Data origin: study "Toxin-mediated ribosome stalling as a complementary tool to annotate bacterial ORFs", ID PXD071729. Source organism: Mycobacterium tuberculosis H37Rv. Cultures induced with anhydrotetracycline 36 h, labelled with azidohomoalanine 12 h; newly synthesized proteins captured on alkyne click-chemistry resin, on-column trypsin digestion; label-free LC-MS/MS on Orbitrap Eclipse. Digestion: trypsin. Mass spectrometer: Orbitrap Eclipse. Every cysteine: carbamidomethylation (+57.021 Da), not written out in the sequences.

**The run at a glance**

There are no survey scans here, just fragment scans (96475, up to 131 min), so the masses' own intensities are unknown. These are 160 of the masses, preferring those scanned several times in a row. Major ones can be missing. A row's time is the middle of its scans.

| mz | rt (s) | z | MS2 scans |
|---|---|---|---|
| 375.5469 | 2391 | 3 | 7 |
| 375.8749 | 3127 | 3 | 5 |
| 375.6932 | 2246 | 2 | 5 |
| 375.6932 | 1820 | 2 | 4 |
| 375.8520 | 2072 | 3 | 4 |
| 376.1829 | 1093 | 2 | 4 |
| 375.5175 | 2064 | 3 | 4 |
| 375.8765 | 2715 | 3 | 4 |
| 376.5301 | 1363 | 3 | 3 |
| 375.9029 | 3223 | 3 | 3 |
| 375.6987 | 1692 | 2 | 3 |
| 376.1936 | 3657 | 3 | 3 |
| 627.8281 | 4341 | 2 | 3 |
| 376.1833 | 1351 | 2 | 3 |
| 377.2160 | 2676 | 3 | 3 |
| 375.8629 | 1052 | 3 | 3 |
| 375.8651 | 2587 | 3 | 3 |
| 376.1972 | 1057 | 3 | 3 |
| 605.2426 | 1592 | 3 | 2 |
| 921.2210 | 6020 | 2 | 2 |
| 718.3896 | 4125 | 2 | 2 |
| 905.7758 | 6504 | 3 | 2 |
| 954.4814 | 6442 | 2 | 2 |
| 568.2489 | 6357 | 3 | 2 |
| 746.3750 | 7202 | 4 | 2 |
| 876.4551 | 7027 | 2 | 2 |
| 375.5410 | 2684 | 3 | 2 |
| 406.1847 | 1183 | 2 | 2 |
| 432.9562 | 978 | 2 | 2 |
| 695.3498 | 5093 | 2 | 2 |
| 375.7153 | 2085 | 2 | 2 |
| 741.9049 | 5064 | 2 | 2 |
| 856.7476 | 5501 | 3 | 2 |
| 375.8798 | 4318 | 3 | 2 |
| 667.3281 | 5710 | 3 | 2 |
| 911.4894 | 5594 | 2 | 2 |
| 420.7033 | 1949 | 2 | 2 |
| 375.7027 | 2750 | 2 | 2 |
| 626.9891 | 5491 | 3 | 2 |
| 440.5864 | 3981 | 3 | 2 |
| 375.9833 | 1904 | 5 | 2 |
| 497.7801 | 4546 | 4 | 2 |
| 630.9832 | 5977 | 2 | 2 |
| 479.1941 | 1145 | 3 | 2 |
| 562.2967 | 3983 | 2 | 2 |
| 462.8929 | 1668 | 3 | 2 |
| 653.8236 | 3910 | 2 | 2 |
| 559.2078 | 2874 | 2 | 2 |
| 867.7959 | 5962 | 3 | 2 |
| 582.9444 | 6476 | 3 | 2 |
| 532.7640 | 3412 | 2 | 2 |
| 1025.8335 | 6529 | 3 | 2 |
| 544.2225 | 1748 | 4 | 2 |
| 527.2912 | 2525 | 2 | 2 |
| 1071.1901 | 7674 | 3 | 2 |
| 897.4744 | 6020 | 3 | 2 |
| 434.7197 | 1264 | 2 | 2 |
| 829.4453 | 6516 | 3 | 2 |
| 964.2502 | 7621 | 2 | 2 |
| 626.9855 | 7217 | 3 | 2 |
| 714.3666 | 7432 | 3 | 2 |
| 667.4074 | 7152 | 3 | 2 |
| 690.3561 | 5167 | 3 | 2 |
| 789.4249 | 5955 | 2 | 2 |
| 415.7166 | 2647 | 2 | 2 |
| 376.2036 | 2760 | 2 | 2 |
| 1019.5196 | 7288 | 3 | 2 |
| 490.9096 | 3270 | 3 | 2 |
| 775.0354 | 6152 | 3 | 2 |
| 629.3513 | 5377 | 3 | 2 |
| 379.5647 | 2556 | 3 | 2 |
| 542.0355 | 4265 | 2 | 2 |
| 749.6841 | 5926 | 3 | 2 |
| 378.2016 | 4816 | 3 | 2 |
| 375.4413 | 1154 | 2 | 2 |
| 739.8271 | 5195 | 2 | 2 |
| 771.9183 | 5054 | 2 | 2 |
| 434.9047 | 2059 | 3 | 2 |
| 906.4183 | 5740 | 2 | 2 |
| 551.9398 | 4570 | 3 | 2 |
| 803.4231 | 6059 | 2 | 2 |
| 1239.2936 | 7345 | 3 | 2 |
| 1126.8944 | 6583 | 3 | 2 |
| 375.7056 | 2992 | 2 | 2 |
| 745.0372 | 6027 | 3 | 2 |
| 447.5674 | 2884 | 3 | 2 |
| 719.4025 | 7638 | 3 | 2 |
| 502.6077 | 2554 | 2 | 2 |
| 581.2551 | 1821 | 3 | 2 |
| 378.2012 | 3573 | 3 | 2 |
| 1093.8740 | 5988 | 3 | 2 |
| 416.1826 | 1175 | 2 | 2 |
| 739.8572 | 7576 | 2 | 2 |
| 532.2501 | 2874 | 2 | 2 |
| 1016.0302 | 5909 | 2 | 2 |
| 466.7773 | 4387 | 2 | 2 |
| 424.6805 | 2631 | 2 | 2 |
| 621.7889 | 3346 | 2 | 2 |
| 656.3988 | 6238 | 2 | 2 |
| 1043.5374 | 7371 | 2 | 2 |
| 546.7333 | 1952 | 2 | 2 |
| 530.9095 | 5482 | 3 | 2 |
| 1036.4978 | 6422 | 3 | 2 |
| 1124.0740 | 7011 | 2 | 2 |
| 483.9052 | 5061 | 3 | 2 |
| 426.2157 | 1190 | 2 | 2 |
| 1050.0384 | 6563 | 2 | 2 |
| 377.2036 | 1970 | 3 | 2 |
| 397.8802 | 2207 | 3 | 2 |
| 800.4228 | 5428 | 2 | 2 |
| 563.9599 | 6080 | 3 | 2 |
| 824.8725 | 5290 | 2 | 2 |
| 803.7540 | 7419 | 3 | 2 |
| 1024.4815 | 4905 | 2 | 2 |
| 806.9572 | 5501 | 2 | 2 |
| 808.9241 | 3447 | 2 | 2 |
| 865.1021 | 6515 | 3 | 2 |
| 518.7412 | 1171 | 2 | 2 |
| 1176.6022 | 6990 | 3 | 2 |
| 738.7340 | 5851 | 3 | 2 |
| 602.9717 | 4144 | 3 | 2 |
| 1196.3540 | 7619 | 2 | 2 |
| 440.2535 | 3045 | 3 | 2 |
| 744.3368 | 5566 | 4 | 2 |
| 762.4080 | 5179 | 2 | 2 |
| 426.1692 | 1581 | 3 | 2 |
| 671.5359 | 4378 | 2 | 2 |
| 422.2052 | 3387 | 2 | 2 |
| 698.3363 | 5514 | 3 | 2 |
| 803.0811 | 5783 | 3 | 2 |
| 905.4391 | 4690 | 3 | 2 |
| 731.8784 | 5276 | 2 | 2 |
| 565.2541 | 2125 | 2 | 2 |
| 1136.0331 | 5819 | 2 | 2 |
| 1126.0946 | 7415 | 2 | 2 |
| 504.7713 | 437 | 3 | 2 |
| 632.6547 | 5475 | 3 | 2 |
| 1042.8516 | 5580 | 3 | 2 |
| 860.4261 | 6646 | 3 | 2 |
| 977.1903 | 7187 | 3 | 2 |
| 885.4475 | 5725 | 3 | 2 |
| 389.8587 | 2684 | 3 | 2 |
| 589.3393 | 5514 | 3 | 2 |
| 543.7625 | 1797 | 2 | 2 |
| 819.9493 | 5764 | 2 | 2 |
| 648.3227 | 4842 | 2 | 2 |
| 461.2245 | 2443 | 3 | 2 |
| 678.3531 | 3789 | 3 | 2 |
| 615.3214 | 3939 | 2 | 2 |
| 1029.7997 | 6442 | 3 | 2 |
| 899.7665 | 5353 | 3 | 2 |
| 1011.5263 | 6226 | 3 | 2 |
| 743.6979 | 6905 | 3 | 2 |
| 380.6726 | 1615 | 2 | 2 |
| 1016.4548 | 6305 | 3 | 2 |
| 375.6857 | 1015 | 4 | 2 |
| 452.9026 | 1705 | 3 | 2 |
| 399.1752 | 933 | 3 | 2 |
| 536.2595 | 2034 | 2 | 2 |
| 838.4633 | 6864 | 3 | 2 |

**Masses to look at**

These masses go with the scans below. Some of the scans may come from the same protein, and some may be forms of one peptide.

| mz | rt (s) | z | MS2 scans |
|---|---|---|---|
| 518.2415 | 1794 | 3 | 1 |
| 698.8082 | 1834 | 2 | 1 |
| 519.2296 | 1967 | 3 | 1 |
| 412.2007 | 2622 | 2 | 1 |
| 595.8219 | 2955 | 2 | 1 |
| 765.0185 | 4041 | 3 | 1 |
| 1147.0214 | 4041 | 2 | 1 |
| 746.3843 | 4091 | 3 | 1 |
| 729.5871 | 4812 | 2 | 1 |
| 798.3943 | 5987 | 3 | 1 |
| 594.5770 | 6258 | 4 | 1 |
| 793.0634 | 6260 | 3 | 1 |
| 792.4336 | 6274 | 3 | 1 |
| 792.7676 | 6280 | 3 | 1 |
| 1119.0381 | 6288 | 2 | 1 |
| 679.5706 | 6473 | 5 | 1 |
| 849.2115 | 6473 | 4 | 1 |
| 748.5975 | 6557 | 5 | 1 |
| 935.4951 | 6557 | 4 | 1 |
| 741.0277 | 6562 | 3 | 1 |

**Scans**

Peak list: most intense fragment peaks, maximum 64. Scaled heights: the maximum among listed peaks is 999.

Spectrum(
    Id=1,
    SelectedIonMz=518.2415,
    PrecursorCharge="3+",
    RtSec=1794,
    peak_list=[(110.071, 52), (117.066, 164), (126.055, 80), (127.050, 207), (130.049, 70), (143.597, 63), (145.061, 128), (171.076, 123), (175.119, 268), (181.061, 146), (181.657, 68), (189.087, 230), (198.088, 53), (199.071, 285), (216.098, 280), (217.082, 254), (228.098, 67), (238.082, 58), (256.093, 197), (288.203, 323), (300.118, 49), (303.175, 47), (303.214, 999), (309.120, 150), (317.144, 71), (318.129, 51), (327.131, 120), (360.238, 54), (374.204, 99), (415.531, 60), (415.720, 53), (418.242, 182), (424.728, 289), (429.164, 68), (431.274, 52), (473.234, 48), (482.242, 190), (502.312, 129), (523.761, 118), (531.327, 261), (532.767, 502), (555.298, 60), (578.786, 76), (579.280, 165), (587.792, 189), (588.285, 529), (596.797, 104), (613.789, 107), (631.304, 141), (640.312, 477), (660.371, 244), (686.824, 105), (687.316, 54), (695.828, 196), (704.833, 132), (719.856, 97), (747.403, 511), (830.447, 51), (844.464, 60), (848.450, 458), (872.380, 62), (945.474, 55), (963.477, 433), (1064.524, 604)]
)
Sequence: GSESQTDTSELDKR
ID confidence: 0.99
Source protein: Uncharacterized oxidoreductase Rv1543 (Rv1543, P9WGS1)
Explained peaks:
175.12 y1 +R
303.21 y2 +K
418.24 y3 +D
531.33 y4 +L
660.37 y5 +E
747.40 y6 +S
374.20 y6^2
848.45 y7 +T
424.73 y7^2
963.48 y8 +D
482.24 y8^2
1064.52 y9 +T
532.77 y9^2
596.80 y10^2 +Q
640.31 y11^2 +S
704.83 y12^2 +E
145.06 b2 +GS
143.60 y2-NH3^2
830.45 y7-H2O
415.72 y7-H2O^2
945.47 y8-H2O
473.23 y8-H2O^2
523.76 y9-H2O^2
587.79 y10-H2O^2
588.29 y10-NH3^2
631.30 y11-H2O^2
695.83 y12-H2O^2
127.05 b2-H2O
256.09 b3-H2O
117.07 a2
171.08 internal TS-H2O
189.09 internal TS
198.09 internal SQ-H2O
199.07 internal SE-H2O
216.10 internal SQ
217.08 internal SE
300.12 internal TDT-H2O
317.14 internal SQT
318.13 internal TDT

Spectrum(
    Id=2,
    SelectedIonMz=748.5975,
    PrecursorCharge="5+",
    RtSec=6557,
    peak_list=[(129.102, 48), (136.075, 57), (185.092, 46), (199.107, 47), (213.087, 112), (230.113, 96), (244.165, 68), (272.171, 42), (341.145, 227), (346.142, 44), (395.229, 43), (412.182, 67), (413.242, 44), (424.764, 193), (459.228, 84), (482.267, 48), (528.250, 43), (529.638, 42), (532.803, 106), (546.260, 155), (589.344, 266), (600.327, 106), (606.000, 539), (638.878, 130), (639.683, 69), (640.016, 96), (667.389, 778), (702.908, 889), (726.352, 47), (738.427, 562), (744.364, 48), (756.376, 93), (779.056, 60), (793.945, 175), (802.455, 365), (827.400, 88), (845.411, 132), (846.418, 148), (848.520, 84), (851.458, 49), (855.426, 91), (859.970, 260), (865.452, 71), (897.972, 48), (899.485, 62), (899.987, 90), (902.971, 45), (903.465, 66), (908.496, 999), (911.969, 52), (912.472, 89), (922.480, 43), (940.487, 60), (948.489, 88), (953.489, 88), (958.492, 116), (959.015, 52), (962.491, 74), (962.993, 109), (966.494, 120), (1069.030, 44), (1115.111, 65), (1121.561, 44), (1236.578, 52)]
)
Sequence: TPM(ox)ISPTTIYDKFPTLTPDQAAGVITDAIVHRPR
ID confidence: 0.98
Source protein: Uncharacterized oxidoreductase Rv1543 (Rv1543, P9WGS1)
Explained peaks:
272.17 y2 +PR
848.52 y7
424.76 y7^2
532.80 y9^2 +TD
589.34 y10^2 +I
638.88 y11^2 +V
667.39 y12^2 +G
702.91 y13^2 +A
738.43 y14^2 +A
802.46 y15^2 +Q
859.97 y16^2 +D
908.50 y17^2 +P
606.00 y17^3
959.02 y18^2 +T
639.68 y18^3
199.11 b2 +TP
346.14 b3 +M(ox)
459.23 b4 +I
546.26 b5 +S
744.36 b7 +PT
845.41 b8 +T
958.49 b9 +I
1121.56 b10 +Y
1236.58 b11 +D
756.38 b13^2 +KF
855.43 b15^2 +PT
911.97 b16^2 +L
962.49 b17^2 +T
793.95 y15-NH3^2
851.46 y16-NH3^2
899.49 y17-H2O^2
899.99 y17-NH3^2
395.23 b4-CH4SO
528.25 b5-H2O
726.35 b7-H2O
827.40 b8-H2O
940.49 b9-H2O
846.42 b15-H2O^2
902.97 b16-H2O^2
953.49 b17-H2O^2
185.09 internal SP
213.09 internal PD
341.15 internal PDQ
412.18 internal PDQA
413.24 internal PTTI
136.08 Y immonium
640.02 y18^3 isotope
903.47 b16-H2O^2 isotope
912.47 b16^2 isotope
962.99 b17^2 isotope

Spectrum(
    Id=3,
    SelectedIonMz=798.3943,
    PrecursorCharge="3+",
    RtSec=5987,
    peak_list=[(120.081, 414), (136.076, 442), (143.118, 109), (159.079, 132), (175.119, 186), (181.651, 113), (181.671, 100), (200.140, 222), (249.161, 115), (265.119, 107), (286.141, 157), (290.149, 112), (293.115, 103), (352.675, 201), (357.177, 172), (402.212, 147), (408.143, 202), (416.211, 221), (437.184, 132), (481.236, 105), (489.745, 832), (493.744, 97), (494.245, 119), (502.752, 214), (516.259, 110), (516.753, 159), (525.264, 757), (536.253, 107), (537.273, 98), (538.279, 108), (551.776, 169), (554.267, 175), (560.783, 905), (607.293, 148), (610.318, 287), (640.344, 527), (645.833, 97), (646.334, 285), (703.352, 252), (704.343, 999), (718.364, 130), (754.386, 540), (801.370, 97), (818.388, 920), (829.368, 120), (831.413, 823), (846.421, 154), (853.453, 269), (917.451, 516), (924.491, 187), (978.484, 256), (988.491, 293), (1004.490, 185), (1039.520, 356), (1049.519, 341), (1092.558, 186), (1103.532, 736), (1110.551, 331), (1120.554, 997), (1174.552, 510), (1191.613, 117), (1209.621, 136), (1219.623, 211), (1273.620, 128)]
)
Sequence: RASSPFGQFAAVADAVNPAVM(ox)DR
ID confidence: 0.99
Source protein: Uncharacterized oxidoreductase Rv1543 (Rv1543, P9WGS1)
Explained peaks:
175.12 y1 +R
290.15 y2 +D
437.18 y3 +M(ox)
536.25 y4 +V
607.29 y5 +A
704.34 y6 +P
352.68 y6^2
818.39 y7 +N
917.45 y8 +V
988.49 y9 +A
1103.53 y10 +D
1174.55 y11 +A
1273.62 y12 +V
402.21 b4
646.33 b6 +PF
703.35 b7 +G
831.41 b8 +Q
416.21 b8^2
978.48 b9 +F
489.75 b9^2
1049.52 b10 +A
525.26 b10^2
1120.55 b11 +A
560.78 b11^2
1219.62 b12 +V
610.32 b12^2
645.83 b13^2 +A
640.34 y6-CH4SO
754.39 y7-CH4SO
801.37 y7-NH3
853.45 y8-CH4SO
924.49 y9-CH4SO
1039.52 y10-CH4SO
1110.55 y11-CH4SO
1209.62 y12-CH4SO
481.24 b9-NH3^2
516.26 b10-H2O^2
516.75 b10-NH3^2
551.78 b11-H2O^2
1092.56 a11
286.14 internal VAD
357.18 internal AVAD
120.08 F immonium

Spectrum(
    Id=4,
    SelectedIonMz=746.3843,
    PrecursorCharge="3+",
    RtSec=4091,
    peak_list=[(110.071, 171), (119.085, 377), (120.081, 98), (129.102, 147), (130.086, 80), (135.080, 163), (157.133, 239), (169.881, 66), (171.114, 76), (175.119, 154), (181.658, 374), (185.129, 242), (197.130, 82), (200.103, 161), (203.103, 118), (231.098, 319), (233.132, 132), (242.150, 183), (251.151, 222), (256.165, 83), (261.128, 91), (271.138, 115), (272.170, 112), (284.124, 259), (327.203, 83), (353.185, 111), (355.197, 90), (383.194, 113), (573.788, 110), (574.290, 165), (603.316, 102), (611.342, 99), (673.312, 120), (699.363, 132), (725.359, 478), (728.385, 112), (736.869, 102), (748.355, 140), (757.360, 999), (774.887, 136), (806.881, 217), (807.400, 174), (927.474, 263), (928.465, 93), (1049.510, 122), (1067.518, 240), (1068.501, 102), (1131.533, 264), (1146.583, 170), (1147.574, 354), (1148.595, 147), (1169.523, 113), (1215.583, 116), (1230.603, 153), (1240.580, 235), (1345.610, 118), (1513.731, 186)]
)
Sequence: AIAQAAVVPADVGM(ox)VEGHGTATR
ID confidence: 0.90
Source protein: Polyketide synthetase MbtC (Polyketide synthase) (mbtC, P71718)
Explained peaks:
175.12 y1 +R
699.36 y7
927.47 y9 +VE
1131.53 y11 +GM(ox)
1230.60 y12 +V
1345.61 y13 +D
673.31 y13^2
1513.73 y15 +PA
757.36 y15^2
806.88 y16^2 +V
185.13 b2 +AI
256.17 b3 +A
725.36 y15-CH4SO^2
748.36 y15-H2O^2
157.13 a2
242.15 internal AAV
271.14 internal AQA
284.12 internal PAD
383.19 internal VPAD
110.07 H immonium

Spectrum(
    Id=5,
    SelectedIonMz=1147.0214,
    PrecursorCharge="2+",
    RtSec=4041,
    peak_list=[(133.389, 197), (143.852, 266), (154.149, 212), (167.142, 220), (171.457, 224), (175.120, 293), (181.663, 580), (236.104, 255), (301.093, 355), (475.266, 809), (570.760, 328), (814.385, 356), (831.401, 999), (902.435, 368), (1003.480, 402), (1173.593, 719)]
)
Sequence: ASCLNSDGLSDGLTAPSGDAQTR
ID confidence: 0.90
Source protein: Polyketide synthetase MbtC (Polyketide synthase) (mbtC, P71718)
Explained peaks:
175.12 y1 +R
475.27 y4 +AQT
831.40 y8
902.44 y9 +A
1003.48 y10 +T
1173.59 y12 +GL

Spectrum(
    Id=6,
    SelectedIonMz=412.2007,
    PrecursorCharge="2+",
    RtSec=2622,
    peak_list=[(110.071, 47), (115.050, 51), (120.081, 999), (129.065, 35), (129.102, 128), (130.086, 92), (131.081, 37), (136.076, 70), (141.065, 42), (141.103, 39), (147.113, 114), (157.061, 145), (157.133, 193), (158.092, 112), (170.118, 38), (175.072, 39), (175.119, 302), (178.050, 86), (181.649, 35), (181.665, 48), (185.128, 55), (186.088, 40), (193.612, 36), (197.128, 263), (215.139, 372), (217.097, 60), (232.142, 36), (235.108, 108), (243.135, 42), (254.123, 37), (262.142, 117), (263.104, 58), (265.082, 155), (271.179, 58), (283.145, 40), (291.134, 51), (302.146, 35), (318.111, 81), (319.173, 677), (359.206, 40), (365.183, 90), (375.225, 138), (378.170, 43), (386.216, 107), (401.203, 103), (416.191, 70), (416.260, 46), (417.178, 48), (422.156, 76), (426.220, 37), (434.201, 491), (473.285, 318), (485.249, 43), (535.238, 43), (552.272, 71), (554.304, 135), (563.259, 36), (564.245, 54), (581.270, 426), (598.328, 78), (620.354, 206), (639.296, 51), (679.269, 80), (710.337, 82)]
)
Sequence: ELFDGSR
ID confidence: 0.70
Other contenders: something unlisted (prob. 0.30)
Source protein: Polyketide synthetase MbtC (Polyketide synthase) (mbtC, P71718), if the peptide is right
Explained peaks:
175.12 y1 +R
319.17 y3 +GS
434.20 y4 +D
581.27 y5 +F
291.13 y5^2
243.14 b2 +EL
158.09 y1-NH3
302.15 y3-NH3
416.19 y4-H2O
417.18 y4-NH3
563.26 y5-H2O
564.25 y5-NH3
215.14 a2
235.11 internal FD-CO
263.10 internal FD
120.08 F immonium

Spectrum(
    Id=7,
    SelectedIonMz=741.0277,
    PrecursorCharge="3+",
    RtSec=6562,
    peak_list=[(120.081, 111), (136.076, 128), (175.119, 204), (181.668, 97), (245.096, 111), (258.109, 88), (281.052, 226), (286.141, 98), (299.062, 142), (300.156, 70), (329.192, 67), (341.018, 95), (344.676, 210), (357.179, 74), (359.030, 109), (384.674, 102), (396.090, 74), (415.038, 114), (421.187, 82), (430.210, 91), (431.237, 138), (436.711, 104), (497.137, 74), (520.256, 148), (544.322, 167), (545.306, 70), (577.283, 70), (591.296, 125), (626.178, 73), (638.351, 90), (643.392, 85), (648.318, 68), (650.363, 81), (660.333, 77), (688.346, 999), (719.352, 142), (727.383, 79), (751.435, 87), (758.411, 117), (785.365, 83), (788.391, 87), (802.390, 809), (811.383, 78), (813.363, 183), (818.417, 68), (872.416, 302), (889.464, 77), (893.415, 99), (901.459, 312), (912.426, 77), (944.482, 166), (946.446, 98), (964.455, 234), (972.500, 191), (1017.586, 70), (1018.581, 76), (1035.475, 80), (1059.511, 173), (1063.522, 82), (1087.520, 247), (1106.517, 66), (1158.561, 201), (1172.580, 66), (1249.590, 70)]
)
Sequence: ASSPFGQFAAVADAVNPAVMDR
ID confidence: 0.99
Source protein: Uncharacterized oxidoreductase Rv1543 (Rv1543, P9WGS1)
Explained peaks:
175.12 y1 +R
421.19 y3 +MD
520.26 y4 +V
591.30 y5 +A
688.35 y6 +P
344.68 y6^2
802.39 y7 +N
901.46 y8 +V
972.50 y9 +A
1087.52 y10 +D
1158.56 y11 +A
893.42 b9
964.46 b10 +A
1063.52 b11 +V
1249.59 b13 +AD
785.37 y7-NH3
946.45 b10-H2O
258.11 internal ADA
286.14 internal VAD
357.18 internal AVAD
430.21 internal PFGQ
577.28 internal PFGQF
648.32 internal PFGQFA
120.08 F immonium

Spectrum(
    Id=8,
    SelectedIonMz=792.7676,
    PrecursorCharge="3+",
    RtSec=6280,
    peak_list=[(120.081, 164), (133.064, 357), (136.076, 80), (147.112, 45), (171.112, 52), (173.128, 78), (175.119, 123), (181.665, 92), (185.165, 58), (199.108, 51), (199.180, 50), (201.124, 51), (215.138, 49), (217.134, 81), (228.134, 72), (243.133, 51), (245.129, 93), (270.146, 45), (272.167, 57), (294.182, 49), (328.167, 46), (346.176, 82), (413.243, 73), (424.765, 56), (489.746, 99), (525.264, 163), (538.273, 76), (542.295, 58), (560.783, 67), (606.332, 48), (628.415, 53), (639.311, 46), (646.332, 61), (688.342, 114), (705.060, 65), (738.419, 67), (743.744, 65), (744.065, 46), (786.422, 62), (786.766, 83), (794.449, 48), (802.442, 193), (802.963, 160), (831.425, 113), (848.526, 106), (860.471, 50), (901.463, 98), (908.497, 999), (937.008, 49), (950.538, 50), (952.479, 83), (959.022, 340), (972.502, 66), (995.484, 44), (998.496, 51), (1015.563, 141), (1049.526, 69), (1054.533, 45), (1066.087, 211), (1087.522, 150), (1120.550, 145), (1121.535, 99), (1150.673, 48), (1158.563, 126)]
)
Sequence: FPTLTPDQAAGVITDAIVHRPR via the M+1 peak
ID confidence: 0.90
Source protein: Uncharacterized oxidoreductase Rv1543 (Rv1543, P9WGS1)
Explained peaks:
175.12 y1 +R
848.53 y7
424.77 y7^2
738.42 y14^2
908.50 y17^2 +PDQ
959.02 y18^2 +T
1015.56 y19^2 +L
1066.09 y20^2 +T
245.13 b2 +FP
346.18 b3 +T
328.17 b3-H2O
542.30 b5-H2O
217.13 a2
786.42 precursor-H2O^3
786.77 precursor-NH3^3
171.11 internal PT-CO
199.11 internal PT
215.14 internal TL
228.13 internal AGV
413.24 internal PTLT
120.08 F immonium

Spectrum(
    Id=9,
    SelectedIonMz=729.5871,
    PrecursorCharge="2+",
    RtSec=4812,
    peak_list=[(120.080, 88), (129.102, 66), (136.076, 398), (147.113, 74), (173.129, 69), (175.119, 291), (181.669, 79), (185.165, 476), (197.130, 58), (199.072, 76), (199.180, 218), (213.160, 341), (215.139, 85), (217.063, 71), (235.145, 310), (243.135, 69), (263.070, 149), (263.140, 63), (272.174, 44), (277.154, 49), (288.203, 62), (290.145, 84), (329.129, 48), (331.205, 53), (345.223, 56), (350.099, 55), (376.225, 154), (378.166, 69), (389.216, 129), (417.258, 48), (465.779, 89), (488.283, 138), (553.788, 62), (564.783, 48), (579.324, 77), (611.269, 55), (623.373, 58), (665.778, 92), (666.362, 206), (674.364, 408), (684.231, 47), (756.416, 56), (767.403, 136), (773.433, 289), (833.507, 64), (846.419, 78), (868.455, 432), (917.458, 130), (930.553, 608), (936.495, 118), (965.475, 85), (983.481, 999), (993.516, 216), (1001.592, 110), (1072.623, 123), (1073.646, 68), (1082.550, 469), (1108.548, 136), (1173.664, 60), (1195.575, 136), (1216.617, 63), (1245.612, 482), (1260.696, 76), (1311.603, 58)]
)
Sequence: unknown
Several fragments fit a peptide of similar m/z: M(ox)DSDGYVWVVDR (2+), giving y1 175.12, b2 263.07, y2 290.15, y3 389.22, y4 488.28, y5 674.36, y6 773.43, y7 936.50, y8 993.52, y9 1108.55, y10 1195.58

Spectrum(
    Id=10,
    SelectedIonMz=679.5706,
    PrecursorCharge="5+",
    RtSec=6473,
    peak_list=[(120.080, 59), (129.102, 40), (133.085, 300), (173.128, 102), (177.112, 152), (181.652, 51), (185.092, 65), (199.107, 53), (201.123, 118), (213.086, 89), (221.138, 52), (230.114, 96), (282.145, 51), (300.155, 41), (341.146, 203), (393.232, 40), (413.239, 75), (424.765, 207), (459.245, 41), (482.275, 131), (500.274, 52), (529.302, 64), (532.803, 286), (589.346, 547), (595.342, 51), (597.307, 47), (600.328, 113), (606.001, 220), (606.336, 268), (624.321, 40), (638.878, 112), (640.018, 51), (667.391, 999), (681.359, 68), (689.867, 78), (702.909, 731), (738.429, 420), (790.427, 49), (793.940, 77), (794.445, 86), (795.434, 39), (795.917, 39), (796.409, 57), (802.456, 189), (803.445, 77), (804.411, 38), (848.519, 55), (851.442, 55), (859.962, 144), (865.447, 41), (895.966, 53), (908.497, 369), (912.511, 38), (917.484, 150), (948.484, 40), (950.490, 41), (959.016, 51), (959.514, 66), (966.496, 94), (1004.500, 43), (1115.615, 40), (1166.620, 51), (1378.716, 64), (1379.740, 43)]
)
Relative to scan 2, this peptide measures about 345.13 Da lighter. Recurring here: scan 2's y12^2, y13^2, y14^2, y15^2, y16^2, y17^2, y17^3 and y18^2. Moved by the same mass: scan 2's b5 to 201.12 (b2 here), b8 to 500.27 (b5 here).
Sequence: ISPTTIYDKFPTLTPDQAAGVITDAIVHRPR
ID confidence: 0.99
Source protein: Uncharacterized oxidoreductase Rv1543 (Rv1543, P9WGS1)
Explained peaks:
848.52 y7
424.77 y7^2
482.28 y8^2 +D
532.80 y9^2 +T
589.35 y10^2 +I
393.23 y10^3
638.88 y11^2 +V
667.39 y12^2 +G
702.91 y13^2 +A
738.43 y14^2 +A
802.46 y15^2 +Q
859.96 y16^2 +D
908.50 y17^2 +P
606.00 y17^3
959.02 y18^2 +T
201.12 b2 +IS
500.27 b5 +PTT
1166.62 b10
895.97 b16^2
793.94 y15-NH3^2
595.34 b6-H2O
173.13 a2
185.09 internal SP
199.11 internal PT
213.09 internal PD
282.15 internal PTT-H2O
300.16 internal PTT
341.15 internal PDQ
413.24 internal PTTI
120.08 F immonium
606.34 y17^3 isotope
794.45 y15-NH3^2 isotope
959.51 y18^2 isotope

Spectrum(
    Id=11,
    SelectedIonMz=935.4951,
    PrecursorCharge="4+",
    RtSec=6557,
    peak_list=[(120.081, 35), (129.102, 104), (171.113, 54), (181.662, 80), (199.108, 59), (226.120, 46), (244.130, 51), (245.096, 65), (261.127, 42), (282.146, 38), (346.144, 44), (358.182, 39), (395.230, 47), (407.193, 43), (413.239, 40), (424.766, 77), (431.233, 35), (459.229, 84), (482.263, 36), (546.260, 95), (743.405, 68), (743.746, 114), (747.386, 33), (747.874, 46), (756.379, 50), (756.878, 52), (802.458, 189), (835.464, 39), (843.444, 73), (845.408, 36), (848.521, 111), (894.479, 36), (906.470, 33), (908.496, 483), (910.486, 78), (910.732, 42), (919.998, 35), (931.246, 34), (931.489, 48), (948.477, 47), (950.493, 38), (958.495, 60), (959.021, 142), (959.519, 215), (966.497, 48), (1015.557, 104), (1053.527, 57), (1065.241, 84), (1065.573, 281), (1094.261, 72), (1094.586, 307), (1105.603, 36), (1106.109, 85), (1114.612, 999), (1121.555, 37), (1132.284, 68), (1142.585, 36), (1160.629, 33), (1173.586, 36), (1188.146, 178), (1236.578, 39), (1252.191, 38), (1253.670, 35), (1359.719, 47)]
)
The same neutral mass as scan 2, in a different charge state and at about the same time. The peaks in common include scan 2's b10, b11, b13^2, y7, y7^2, y15^2, y17^2 and y18^2.
Sequence: TPM(ox)ISPTTIYDKFPTLTPDQAAGVITDAIVHRPR
ID confidence: 0.90
Source protein: Uncharacterized oxidoreductase Rv1543 (Rv1543, P9WGS1)
Explained peaks:
848.52 y7
424.77 y7^2
802.46 y15^2
908.50 y17^2 +PD
959.02 y18^2 +T
1015.56 y19^2 +L
1114.61 y21^2 +PT
743.41 y21^3
1188.15 y22^2 +F
1252.19 y23^2 +K
1065.24 y29^3
1094.26 y30^3 +S
199.11 b2 +TP
346.14 b3 +M(ox)
459.23 b4 +I
546.26 b5 +S
845.41 b8 +PTT
958.50 b9 +I
1121.56 b10 +Y
1236.58 b11 +D
756.38 b13^2 +KF
1105.60 y21-H2O^2
1106.11 y21-NH3^2
282.15 b3-CH4SO
395.23 b4-CH4SO
482.26 b5-CH4SO
171.11 a2
431.23 a4
931.25 precursor-NH3^4
244.13 internal DK
245.10 internal PM(ox)
261.13 internal M(ox)I
358.18 internal PM(ox)I
407.19 internal YDK
413.24 internal PTTI
120.08 F immonium
743.75 y21^3 isotope
756.88 b13^2 isotope
931.49 precursor-NH3^4 isotope
959.52 y18^2 isotope
1065.57 y29^3 isotope

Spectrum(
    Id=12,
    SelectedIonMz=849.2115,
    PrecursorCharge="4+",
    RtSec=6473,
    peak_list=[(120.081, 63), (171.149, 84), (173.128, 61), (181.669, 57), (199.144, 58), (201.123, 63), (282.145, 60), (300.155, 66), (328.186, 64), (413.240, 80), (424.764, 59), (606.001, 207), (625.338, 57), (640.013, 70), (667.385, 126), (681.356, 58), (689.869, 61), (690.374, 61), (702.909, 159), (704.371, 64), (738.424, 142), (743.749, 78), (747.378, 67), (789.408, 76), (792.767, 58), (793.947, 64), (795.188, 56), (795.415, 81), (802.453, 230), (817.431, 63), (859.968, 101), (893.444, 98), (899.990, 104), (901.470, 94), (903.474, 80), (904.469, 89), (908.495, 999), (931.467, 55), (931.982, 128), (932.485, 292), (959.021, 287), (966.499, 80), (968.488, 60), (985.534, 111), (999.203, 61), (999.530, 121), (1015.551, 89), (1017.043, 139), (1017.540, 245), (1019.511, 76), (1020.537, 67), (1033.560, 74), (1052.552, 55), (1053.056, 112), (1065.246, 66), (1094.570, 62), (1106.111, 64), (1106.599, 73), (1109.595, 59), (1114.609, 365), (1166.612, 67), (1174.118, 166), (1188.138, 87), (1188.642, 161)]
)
The same neutral mass as scan 10, in a different charge state and at about the same time. The peaks in common include scan 10's y12^2, y13^2, y14^2, y15^2, y16^2, y17^2, y17^3 and y18^2.
Sequence: ISPTTIYDKFPTLTPDQAAGVITDAIVHRPR
ID confidence: 0.90
Source protein: Uncharacterized oxidoreductase Rv1543 (Rv1543, P9WGS1)
Explained peaks:
424.76 y7^2
667.39 y12^2
702.91 y13^2 +A
738.42 y14^2 +A
802.45 y15^2 +Q
859.97 y16^2 +D
908.50 y17^2 +P
606.00 y17^3
959.02 y18^2 +T
1015.55 y19^2 +L
1114.61 y21^2 +PT
1188.14 y22^2 +F
999.20 y27^3
1065.25 y29^3 +PT
201.12 b2 +IS
1166.61 b10
793.95 y15-NH3^2
899.99 y17-NH3^2
1106.11 y21-NH3^2
173.13 a2
282.15 internal PTT-H2O
300.16 internal PTT
413.24 internal PTTI
120.08 F immonium
999.53 y27^3 isotope
1188.64 y22^2 isotope

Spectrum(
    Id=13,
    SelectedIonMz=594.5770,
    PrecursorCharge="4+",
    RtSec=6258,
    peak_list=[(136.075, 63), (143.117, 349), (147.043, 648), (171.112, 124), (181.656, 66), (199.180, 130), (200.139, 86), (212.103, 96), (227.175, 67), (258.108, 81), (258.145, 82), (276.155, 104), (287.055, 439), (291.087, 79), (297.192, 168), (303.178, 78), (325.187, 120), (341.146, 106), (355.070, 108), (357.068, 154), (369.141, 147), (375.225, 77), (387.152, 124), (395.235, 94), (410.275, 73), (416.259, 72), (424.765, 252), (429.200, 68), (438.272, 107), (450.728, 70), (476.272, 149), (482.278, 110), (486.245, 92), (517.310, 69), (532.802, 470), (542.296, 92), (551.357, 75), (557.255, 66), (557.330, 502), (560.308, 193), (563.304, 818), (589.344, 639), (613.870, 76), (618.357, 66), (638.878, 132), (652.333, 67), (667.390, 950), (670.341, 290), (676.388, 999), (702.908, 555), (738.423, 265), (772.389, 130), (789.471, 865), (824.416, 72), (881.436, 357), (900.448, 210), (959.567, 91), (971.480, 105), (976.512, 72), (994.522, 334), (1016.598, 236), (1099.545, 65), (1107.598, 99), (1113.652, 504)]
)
Relative to scan 10, this peptide measures about 1018.54 Da lighter. The peaks in common include scan 10's y7^2, y8^2, y9^2, y10^2, y11^2, y12^2, y13^2 and y14^2.
Sequence: FPTLTPDQAAGVITDAIVHRPR
ID confidence: 0.90
Source protein: Uncharacterized oxidoreductase Rv1543 (Rv1543, P9WGS1)
Explained peaks:
424.77 y7^2
482.28 y8^2 +D
532.80 y9^2 +T
589.34 y10^2 +I
638.88 y11^2 +V
667.39 y12^2 +G
702.91 y13^2 +A
738.42 y14^2 +A
560.31 b5
772.39 b7 +PD
900.45 b8 +Q
971.48 b9 +A
1099.55 b11 +AG
542.30 b5-H2O
341.15 internal PDQ
Another precursor seems to contribute: GLEEQLPGGILLSTVEK (3+), giving b2 171.11, y2 276.16, y3 375.23, b4 429.20, y4 476.27, b5 557.26, y5 563.30, b6 670.34, y6 676.39, y7 789.47, b8 824.42, b9 881.44, b10 994.52, y10 1016.60, b11 1107.60, y11 1113.65

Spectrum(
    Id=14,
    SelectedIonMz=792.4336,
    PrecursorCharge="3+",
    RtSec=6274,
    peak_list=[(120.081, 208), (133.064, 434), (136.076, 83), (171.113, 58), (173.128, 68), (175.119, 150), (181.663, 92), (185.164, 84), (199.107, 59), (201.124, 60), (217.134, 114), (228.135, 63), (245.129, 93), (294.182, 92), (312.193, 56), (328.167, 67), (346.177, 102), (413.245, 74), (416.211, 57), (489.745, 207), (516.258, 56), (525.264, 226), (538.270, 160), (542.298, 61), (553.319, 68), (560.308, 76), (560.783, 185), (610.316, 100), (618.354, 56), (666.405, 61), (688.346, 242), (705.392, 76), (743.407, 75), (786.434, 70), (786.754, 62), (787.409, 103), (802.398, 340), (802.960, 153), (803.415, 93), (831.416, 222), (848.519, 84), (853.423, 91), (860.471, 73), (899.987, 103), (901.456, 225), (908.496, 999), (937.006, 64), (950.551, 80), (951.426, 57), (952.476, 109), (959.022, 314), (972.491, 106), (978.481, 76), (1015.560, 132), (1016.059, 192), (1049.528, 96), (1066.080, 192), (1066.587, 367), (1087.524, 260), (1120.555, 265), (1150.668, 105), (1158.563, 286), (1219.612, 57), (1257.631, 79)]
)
Compared with scan 10, this peptide measures about 1018.54 Da lighter. The peaks in common include that scan's y7, y17^2 and y18^2.
Sequence: FPTLTPDQAAGVITDAIVHRPR
ID confidence: 0.90
Source protein: Uncharacterized oxidoreductase Rv1543 (Rv1543, P9WGS1)
Explained peaks:
175.12 y1 +R
848.52 y7
908.50 y17^2
959.02 y18^2 +T
1015.56 y19^2 +L
1066.08 y20^2 +T
743.41 y21^3 +P
245.13 b2 +FP
346.18 b3 +T
560.31 b5 +LT
899.99 y17-NH3^2
328.17 b3-H2O
542.30 b5-H2O
217.13 a2
786.43 precursor-H2O^3
786.75 precursor-NH3^3
228.14 internal AGV
294.18 internal PTL-H2O
312.19 internal PTL
120.08 F immonium
1016.06 y19^2 isotope
1066.59 y20^2 isotope
Another precursor seems to contribute: RASSPFGQFAAVADAVNPAVMDR (3+), giving y6 688.35, b8 831.42, y8 901.46, y9 972.49, b9 978.48, y10 1087.52, b11 1120.56, y11 1158.56, y12 1257.63

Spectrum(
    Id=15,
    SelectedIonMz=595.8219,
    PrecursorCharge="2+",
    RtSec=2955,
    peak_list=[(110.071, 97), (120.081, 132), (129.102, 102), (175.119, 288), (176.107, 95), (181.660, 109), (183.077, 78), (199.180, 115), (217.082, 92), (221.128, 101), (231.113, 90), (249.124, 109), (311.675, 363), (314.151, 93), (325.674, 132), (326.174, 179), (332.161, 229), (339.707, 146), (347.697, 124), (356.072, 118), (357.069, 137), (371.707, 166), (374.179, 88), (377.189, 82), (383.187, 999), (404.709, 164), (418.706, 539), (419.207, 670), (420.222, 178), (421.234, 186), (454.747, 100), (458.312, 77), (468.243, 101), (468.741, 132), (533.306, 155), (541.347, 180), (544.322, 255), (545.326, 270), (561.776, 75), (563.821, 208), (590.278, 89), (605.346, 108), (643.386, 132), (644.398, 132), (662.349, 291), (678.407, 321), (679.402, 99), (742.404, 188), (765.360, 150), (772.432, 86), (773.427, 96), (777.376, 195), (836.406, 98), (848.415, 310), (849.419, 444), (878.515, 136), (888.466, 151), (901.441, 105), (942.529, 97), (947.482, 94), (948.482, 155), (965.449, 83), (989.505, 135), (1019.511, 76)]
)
Sequence: FTTVHM(ox)ALVR
ID confidence: 0.99
Source protein: Uncharacterized oxidoreductase Rv1543 (Rv1543, P9WGS1)
Explained peaks:
175.12 y1 +R
458.31 y4 +ALV
605.35 y5 +M(ox)
742.40 y6 +H
371.71 y6^2
421.23 y7^2 +V
942.53 y8 +T
249.12 b2 +FT
541.35 y5-CH4SO
678.41 y6-CH4SO
339.71 y6-CH4SO^2
231.11 b2-H2O
332.16 b3-H2O
221.13 a2
563.82 precursor-CH4SO^2
110.07 H immonium
120.08 F immonium
Another precursor seems to contribute: ALRDGHDAVADEIASSR (3+), giving y4 420.22, y5 533.31, y6 662.35, y7 777.38, b8 836.41, y8 848.42, y9 947.48

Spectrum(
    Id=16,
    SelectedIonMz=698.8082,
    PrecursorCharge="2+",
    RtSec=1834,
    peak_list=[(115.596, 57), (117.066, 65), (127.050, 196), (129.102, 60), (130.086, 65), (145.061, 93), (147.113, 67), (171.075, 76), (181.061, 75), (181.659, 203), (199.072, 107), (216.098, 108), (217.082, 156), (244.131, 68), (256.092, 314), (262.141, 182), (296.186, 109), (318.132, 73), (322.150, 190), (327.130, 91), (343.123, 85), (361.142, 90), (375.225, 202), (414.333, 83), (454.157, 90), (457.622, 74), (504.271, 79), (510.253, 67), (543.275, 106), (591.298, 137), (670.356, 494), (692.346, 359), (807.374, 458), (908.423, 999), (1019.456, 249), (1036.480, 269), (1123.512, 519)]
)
Against scan 1, the neutral mass is about 156.10 Da lighter. Shared peaks include that scan's b2. Shifted by that mass: that scan's y2 to 147.11 (y1 here), y3 to 262.14 (y2 here), y4 to 375.23 (y3 here), y5 to 504.27 (y4 here), y6 to 591.30 (y5 here).
Sequence: GSESQTDTSELDK
ID confidence: 0.99
Source protein: Uncharacterized oxidoreductase Rv1543 (Rv1543, P9WGS1)
Explained peaks:
147.11 y1 +K
262.14 y2 +D
375.23 y3 +L
504.27 y4 +E
591.30 y5 +S
692.35 y6 +T
807.37 y7 +D
908.42 y8 +T
1036.48 y9 +Q
1123.51 y10 +S
145.06 b2 +GS
129.10 y1-H2O
130.09 y1-NH3
244.13 y2-H2O
1019.46 y9-NH3
127.05 b2-H2O
256.09 b3-H2O
343.12 b4-H2O
117.07 a2
199.07 internal SE-H2O
216.10 internal SQ
217.08 internal SE
318.13 internal TDT

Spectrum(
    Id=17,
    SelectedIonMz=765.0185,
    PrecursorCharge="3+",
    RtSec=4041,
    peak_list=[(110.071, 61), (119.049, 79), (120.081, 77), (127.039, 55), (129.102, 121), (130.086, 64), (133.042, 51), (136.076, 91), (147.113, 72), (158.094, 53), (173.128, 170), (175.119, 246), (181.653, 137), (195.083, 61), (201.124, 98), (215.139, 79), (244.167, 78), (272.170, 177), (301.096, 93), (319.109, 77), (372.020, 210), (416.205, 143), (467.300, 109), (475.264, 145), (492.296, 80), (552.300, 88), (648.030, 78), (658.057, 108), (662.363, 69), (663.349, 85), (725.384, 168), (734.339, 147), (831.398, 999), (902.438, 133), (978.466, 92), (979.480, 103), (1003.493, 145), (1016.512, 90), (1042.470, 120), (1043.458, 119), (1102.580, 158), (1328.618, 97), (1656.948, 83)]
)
The same neutral mass as scan 5, in a different charge state and at about the same time. Shared peaks include that scan's y1, y4, y8, y9 and y10.
Sequence: ASCLNSDGLSDGLTAPSGDAQTR
ID confidence: 0.90
Source protein: Polyketide synthetase MbtC (Polyketide synthase) (mbtC, P71718)
Explained peaks:
175.12 y1 +R
475.26 y4 +AQT
734.34 y7 +SGD
831.40 y8 +P
416.21 y8^2
902.44 y9 +A
1003.49 y10 +T
319.11 b3 +ASC
158.09 y1-NH3
301.10 b3-H2O
133.04 C(cam) immonium

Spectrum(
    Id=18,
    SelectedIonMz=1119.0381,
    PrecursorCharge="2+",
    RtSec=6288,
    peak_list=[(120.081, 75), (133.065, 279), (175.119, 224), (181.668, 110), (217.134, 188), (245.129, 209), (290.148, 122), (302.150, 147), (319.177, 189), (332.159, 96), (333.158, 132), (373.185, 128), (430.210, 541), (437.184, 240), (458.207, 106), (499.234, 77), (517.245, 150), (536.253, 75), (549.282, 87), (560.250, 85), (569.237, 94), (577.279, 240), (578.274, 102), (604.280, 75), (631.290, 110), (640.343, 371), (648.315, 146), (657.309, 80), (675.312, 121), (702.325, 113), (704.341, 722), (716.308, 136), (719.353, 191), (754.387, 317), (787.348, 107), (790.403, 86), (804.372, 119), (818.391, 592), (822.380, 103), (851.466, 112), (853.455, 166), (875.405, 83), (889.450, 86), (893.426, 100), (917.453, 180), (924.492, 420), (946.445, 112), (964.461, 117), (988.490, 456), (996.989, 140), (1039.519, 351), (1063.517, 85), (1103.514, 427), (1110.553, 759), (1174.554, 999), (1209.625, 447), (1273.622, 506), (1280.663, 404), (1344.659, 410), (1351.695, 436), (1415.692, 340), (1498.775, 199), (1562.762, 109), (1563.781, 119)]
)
Against scan 7, the neutral mass is about 16.00 Da heavier. Shared peaks include scan 7's b9, b10, b11 and y1. Shifted by that mass: that scan's y3 to 437.18, y4 to 536.25, y6 to 704.34, y7 to 818.39, y8 to 917.45.
Sequence: ASSPFGQFAAVADAVNPAVM(ox)DR
ID confidence: 0.99
Source protein: Uncharacterized oxidoreductase Rv1543 (Rv1543, P9WGS1)
Explained peaks:
175.12 y1 +R
290.15 y2 +D
437.18 y3 +M(ox)
536.25 y4 +V
704.34 y6 +PA
818.39 y7 +N
917.45 y8 +V
988.49 y9 +A
1103.51 y10 +D
1174.55 y11 +A
1273.62 y12 +V
1344.66 y13 +A
1415.69 y14 +A
1562.76 y15 +F
675.31 b7
822.38 b8 +F
893.43 b9 +A
964.46 b10 +A
1063.52 b11 +V
373.19 y3-CH4SO
640.34 y6-CH4SO
754.39 y7-CH4SO
853.46 y8-CH4SO
924.49 y9-CH4SO
1039.52 y10-CH4SO
1110.55 y11-CH4SO
1209.63 y12-CH4SO
1280.66 y13-CH4SO
1351.70 y14-CH4SO
1498.78 y15-CH4SO
657.31 b7-H2O
804.37 b8-H2O
875.41 b9-H2O
946.45 b10-H2O
217.13 internal PF-CO
245.13 internal PF
302.15 internal PFG
332.16 internal SPF
333.16 internal FGQ
430.21 internal PFGQ
577.28 internal PFGQF
648.32 internal PFGQFA
120.08 F immonium

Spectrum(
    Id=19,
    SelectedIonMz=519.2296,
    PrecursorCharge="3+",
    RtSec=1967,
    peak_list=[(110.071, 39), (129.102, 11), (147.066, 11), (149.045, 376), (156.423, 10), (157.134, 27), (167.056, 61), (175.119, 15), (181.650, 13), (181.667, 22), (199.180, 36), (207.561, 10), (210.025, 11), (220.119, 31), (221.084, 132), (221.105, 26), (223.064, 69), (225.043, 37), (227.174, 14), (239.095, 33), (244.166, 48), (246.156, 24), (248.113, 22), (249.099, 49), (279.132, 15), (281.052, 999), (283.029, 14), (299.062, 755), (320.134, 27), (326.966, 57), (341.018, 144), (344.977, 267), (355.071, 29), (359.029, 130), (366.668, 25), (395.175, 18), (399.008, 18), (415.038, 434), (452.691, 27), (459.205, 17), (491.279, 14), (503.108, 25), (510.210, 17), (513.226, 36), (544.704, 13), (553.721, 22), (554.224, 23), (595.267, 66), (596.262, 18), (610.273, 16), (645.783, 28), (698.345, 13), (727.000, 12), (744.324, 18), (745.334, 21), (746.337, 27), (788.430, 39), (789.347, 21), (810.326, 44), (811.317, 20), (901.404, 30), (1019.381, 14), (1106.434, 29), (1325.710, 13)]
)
Sequence: QHALSDDGHCRPY
ID confidence: 0.90
Source protein: Polyketide synthetase MbtC (Polyketide synthase) (mbtC, P71718)
Explained peaks:
279.13 y2 +PY
595.27 y4 +CR
366.67 y5^2 +H
789.35 y6 +G
395.18 y6^2
452.69 y7^2 +D
510.21 y8^2 +D
1106.43 y9 +S
553.72 y9^2
610.27 y10^2 +L
645.78 y11^2 +A
248.11 b2-H2O
249.10 b2-NH3
320.13 b3-NH3
513.23 precursor-H2O^3
110.07 H immonium
554.22 y9^2 isotope

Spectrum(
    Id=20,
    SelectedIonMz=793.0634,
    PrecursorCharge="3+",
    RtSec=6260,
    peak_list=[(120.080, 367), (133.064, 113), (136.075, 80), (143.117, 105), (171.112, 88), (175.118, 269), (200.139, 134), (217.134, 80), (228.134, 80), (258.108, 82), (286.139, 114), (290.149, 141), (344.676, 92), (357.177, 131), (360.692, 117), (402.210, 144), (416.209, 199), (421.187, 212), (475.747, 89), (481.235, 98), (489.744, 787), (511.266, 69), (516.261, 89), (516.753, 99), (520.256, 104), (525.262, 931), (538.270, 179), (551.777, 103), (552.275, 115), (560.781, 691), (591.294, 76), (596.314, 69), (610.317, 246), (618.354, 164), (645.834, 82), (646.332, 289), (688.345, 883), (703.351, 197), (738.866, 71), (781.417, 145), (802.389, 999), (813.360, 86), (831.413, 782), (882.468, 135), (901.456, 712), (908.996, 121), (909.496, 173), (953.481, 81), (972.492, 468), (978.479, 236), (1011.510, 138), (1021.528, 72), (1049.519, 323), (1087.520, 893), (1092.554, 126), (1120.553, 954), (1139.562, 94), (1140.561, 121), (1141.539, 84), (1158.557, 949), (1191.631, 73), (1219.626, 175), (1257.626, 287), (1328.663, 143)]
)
Compared with scan 3, the neutral mass is about 15.99 Da lighter. The peaks in common include that scan's b10^2, b11, b11^2, b12, b12^2, b13^2, y1 and y2. Moved by the same mass, divided by the ion's charge: that scan's y3 to 421.19, y4 to 520.26, y5 to 591.29, y6 to 688.35, y6^2 to 344.68.
Sequence: RASSPFGQFAAVADAVNPAVMDR
ID confidence: 0.99
Source protein: Uncharacterized oxidoreductase Rv1543 (Rv1543, P9WGS1)
Explained peaks:
175.12 y1 +R
290.15 y2 +D
421.19 y3 +M
520.26 y4 +V
591.29 y5 +A
688.35 y6 +P
344.68 y6^2
802.39 y7 +N
901.46 y8 +V
972.49 y9 +A
1087.52 y10 +D
1158.56 y11 +A
1257.63 y12 +V
1328.66 y13 +A
402.21 b4
646.33 b6 +PF
703.35 b7 +G
831.41 b8 +Q
416.21 b8^2
978.48 b9 +F
489.74 b9^2
1049.52 b10 +A
525.26 b10^2
1120.55 b11 +A
560.78 b11^2
1219.63 b12 +V
610.32 b12^2
645.83 b13^2 +A
738.87 b15^2 +DA
1141.54 y11-NH3
481.24 b9-NH3^2
516.26 b10-H2O^2
516.75 b10-NH3^2
551.78 b11-H2O^2
1021.53 a10
1092.55 a11
1191.63 a12
143.12 internal AV-CO
171.11 internal AV
258.11 internal ADA
286.14 internal VAD
357.18 internal AVAD
120.08 F immonium
552.28 b11-H2O^2 isotope

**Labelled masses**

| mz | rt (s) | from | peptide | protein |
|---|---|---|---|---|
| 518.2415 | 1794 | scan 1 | GSESQTDTSELDKR | Rv1543 |
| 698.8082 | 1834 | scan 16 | GSESQTDTSELDK | Rv1543 |
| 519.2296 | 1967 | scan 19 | QHALSDDGHCRPY | mbtC |
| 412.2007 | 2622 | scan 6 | ELFDGSR (uncertain) | mbtC, if the peptide is right |
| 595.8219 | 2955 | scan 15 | FTTVHM(ox)ALVR | Rv1543 |
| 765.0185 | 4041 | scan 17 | ASCLNSDGLSDGLTAPSGDAQTR | mbtC |
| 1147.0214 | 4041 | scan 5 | ASCLNSDGLSDGLTAPSGDAQTR | mbtC |
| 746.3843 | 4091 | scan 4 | AIAQAAVVPADVGM(ox)VEGHGTATR | mbtC |
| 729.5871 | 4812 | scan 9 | unassigned | - |
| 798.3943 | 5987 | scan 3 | RASSPFGQFAAVADAVNPAVM(ox)DR | Rv1543 |
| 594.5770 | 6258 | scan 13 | FPTLTPDQAAGVITDAIVHRPR | Rv1543 |
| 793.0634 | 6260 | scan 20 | RASSPFGQFAAVADAVNPAVMDR | Rv1543 |
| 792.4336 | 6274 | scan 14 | FPTLTPDQAAGVITDAIVHRPR | Rv1543 |
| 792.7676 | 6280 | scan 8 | FPTLTPDQAAGVITDAIVHRPR via the M+1 peak | Rv1543 |
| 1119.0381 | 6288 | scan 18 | ASSPFGQFAAVADAVNPAVM(ox)DR | Rv1543 |
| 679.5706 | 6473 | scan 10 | ISPTTIYDKFPTLTPDQAAGVITDAIVHRPR | Rv1543 |
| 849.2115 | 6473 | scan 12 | ISPTTIYDKFPTLTPDQAAGVITDAIVHRPR | Rv1543 |
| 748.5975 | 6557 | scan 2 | TPM(ox)ISPTTIYDKFPTLTPDQAAGVITDAIVHRPR | Rv1543 |
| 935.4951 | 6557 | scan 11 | TPM(ox)ISPTTIYDKFPTLTPDQAAGVITDAIVHRPR | Rv1543 |
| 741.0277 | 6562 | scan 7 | ASSPFGQFAAVADAVNPAVMDR | Rv1543 |

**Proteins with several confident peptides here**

- Scans 1, 2, 3, 7, 8, 10, 11, 12, 13, 14, 15, 16, 18 and 20: 8 peptides of Uncharacterized oxidoreductase Rv1543 (Rv1543, P9WGS1). These scans cover residues 232-298 and 315-328 of its 341 residues.
- Scans 4, 5, 17 and 19: 3 peptides of Polyketide synthetase MbtC (Polyketide synthase) (mbtC, P71718). These scans cover residues 218-230, 267-289 and 294-316 of its 444 residues. Scan 6 may belong here too.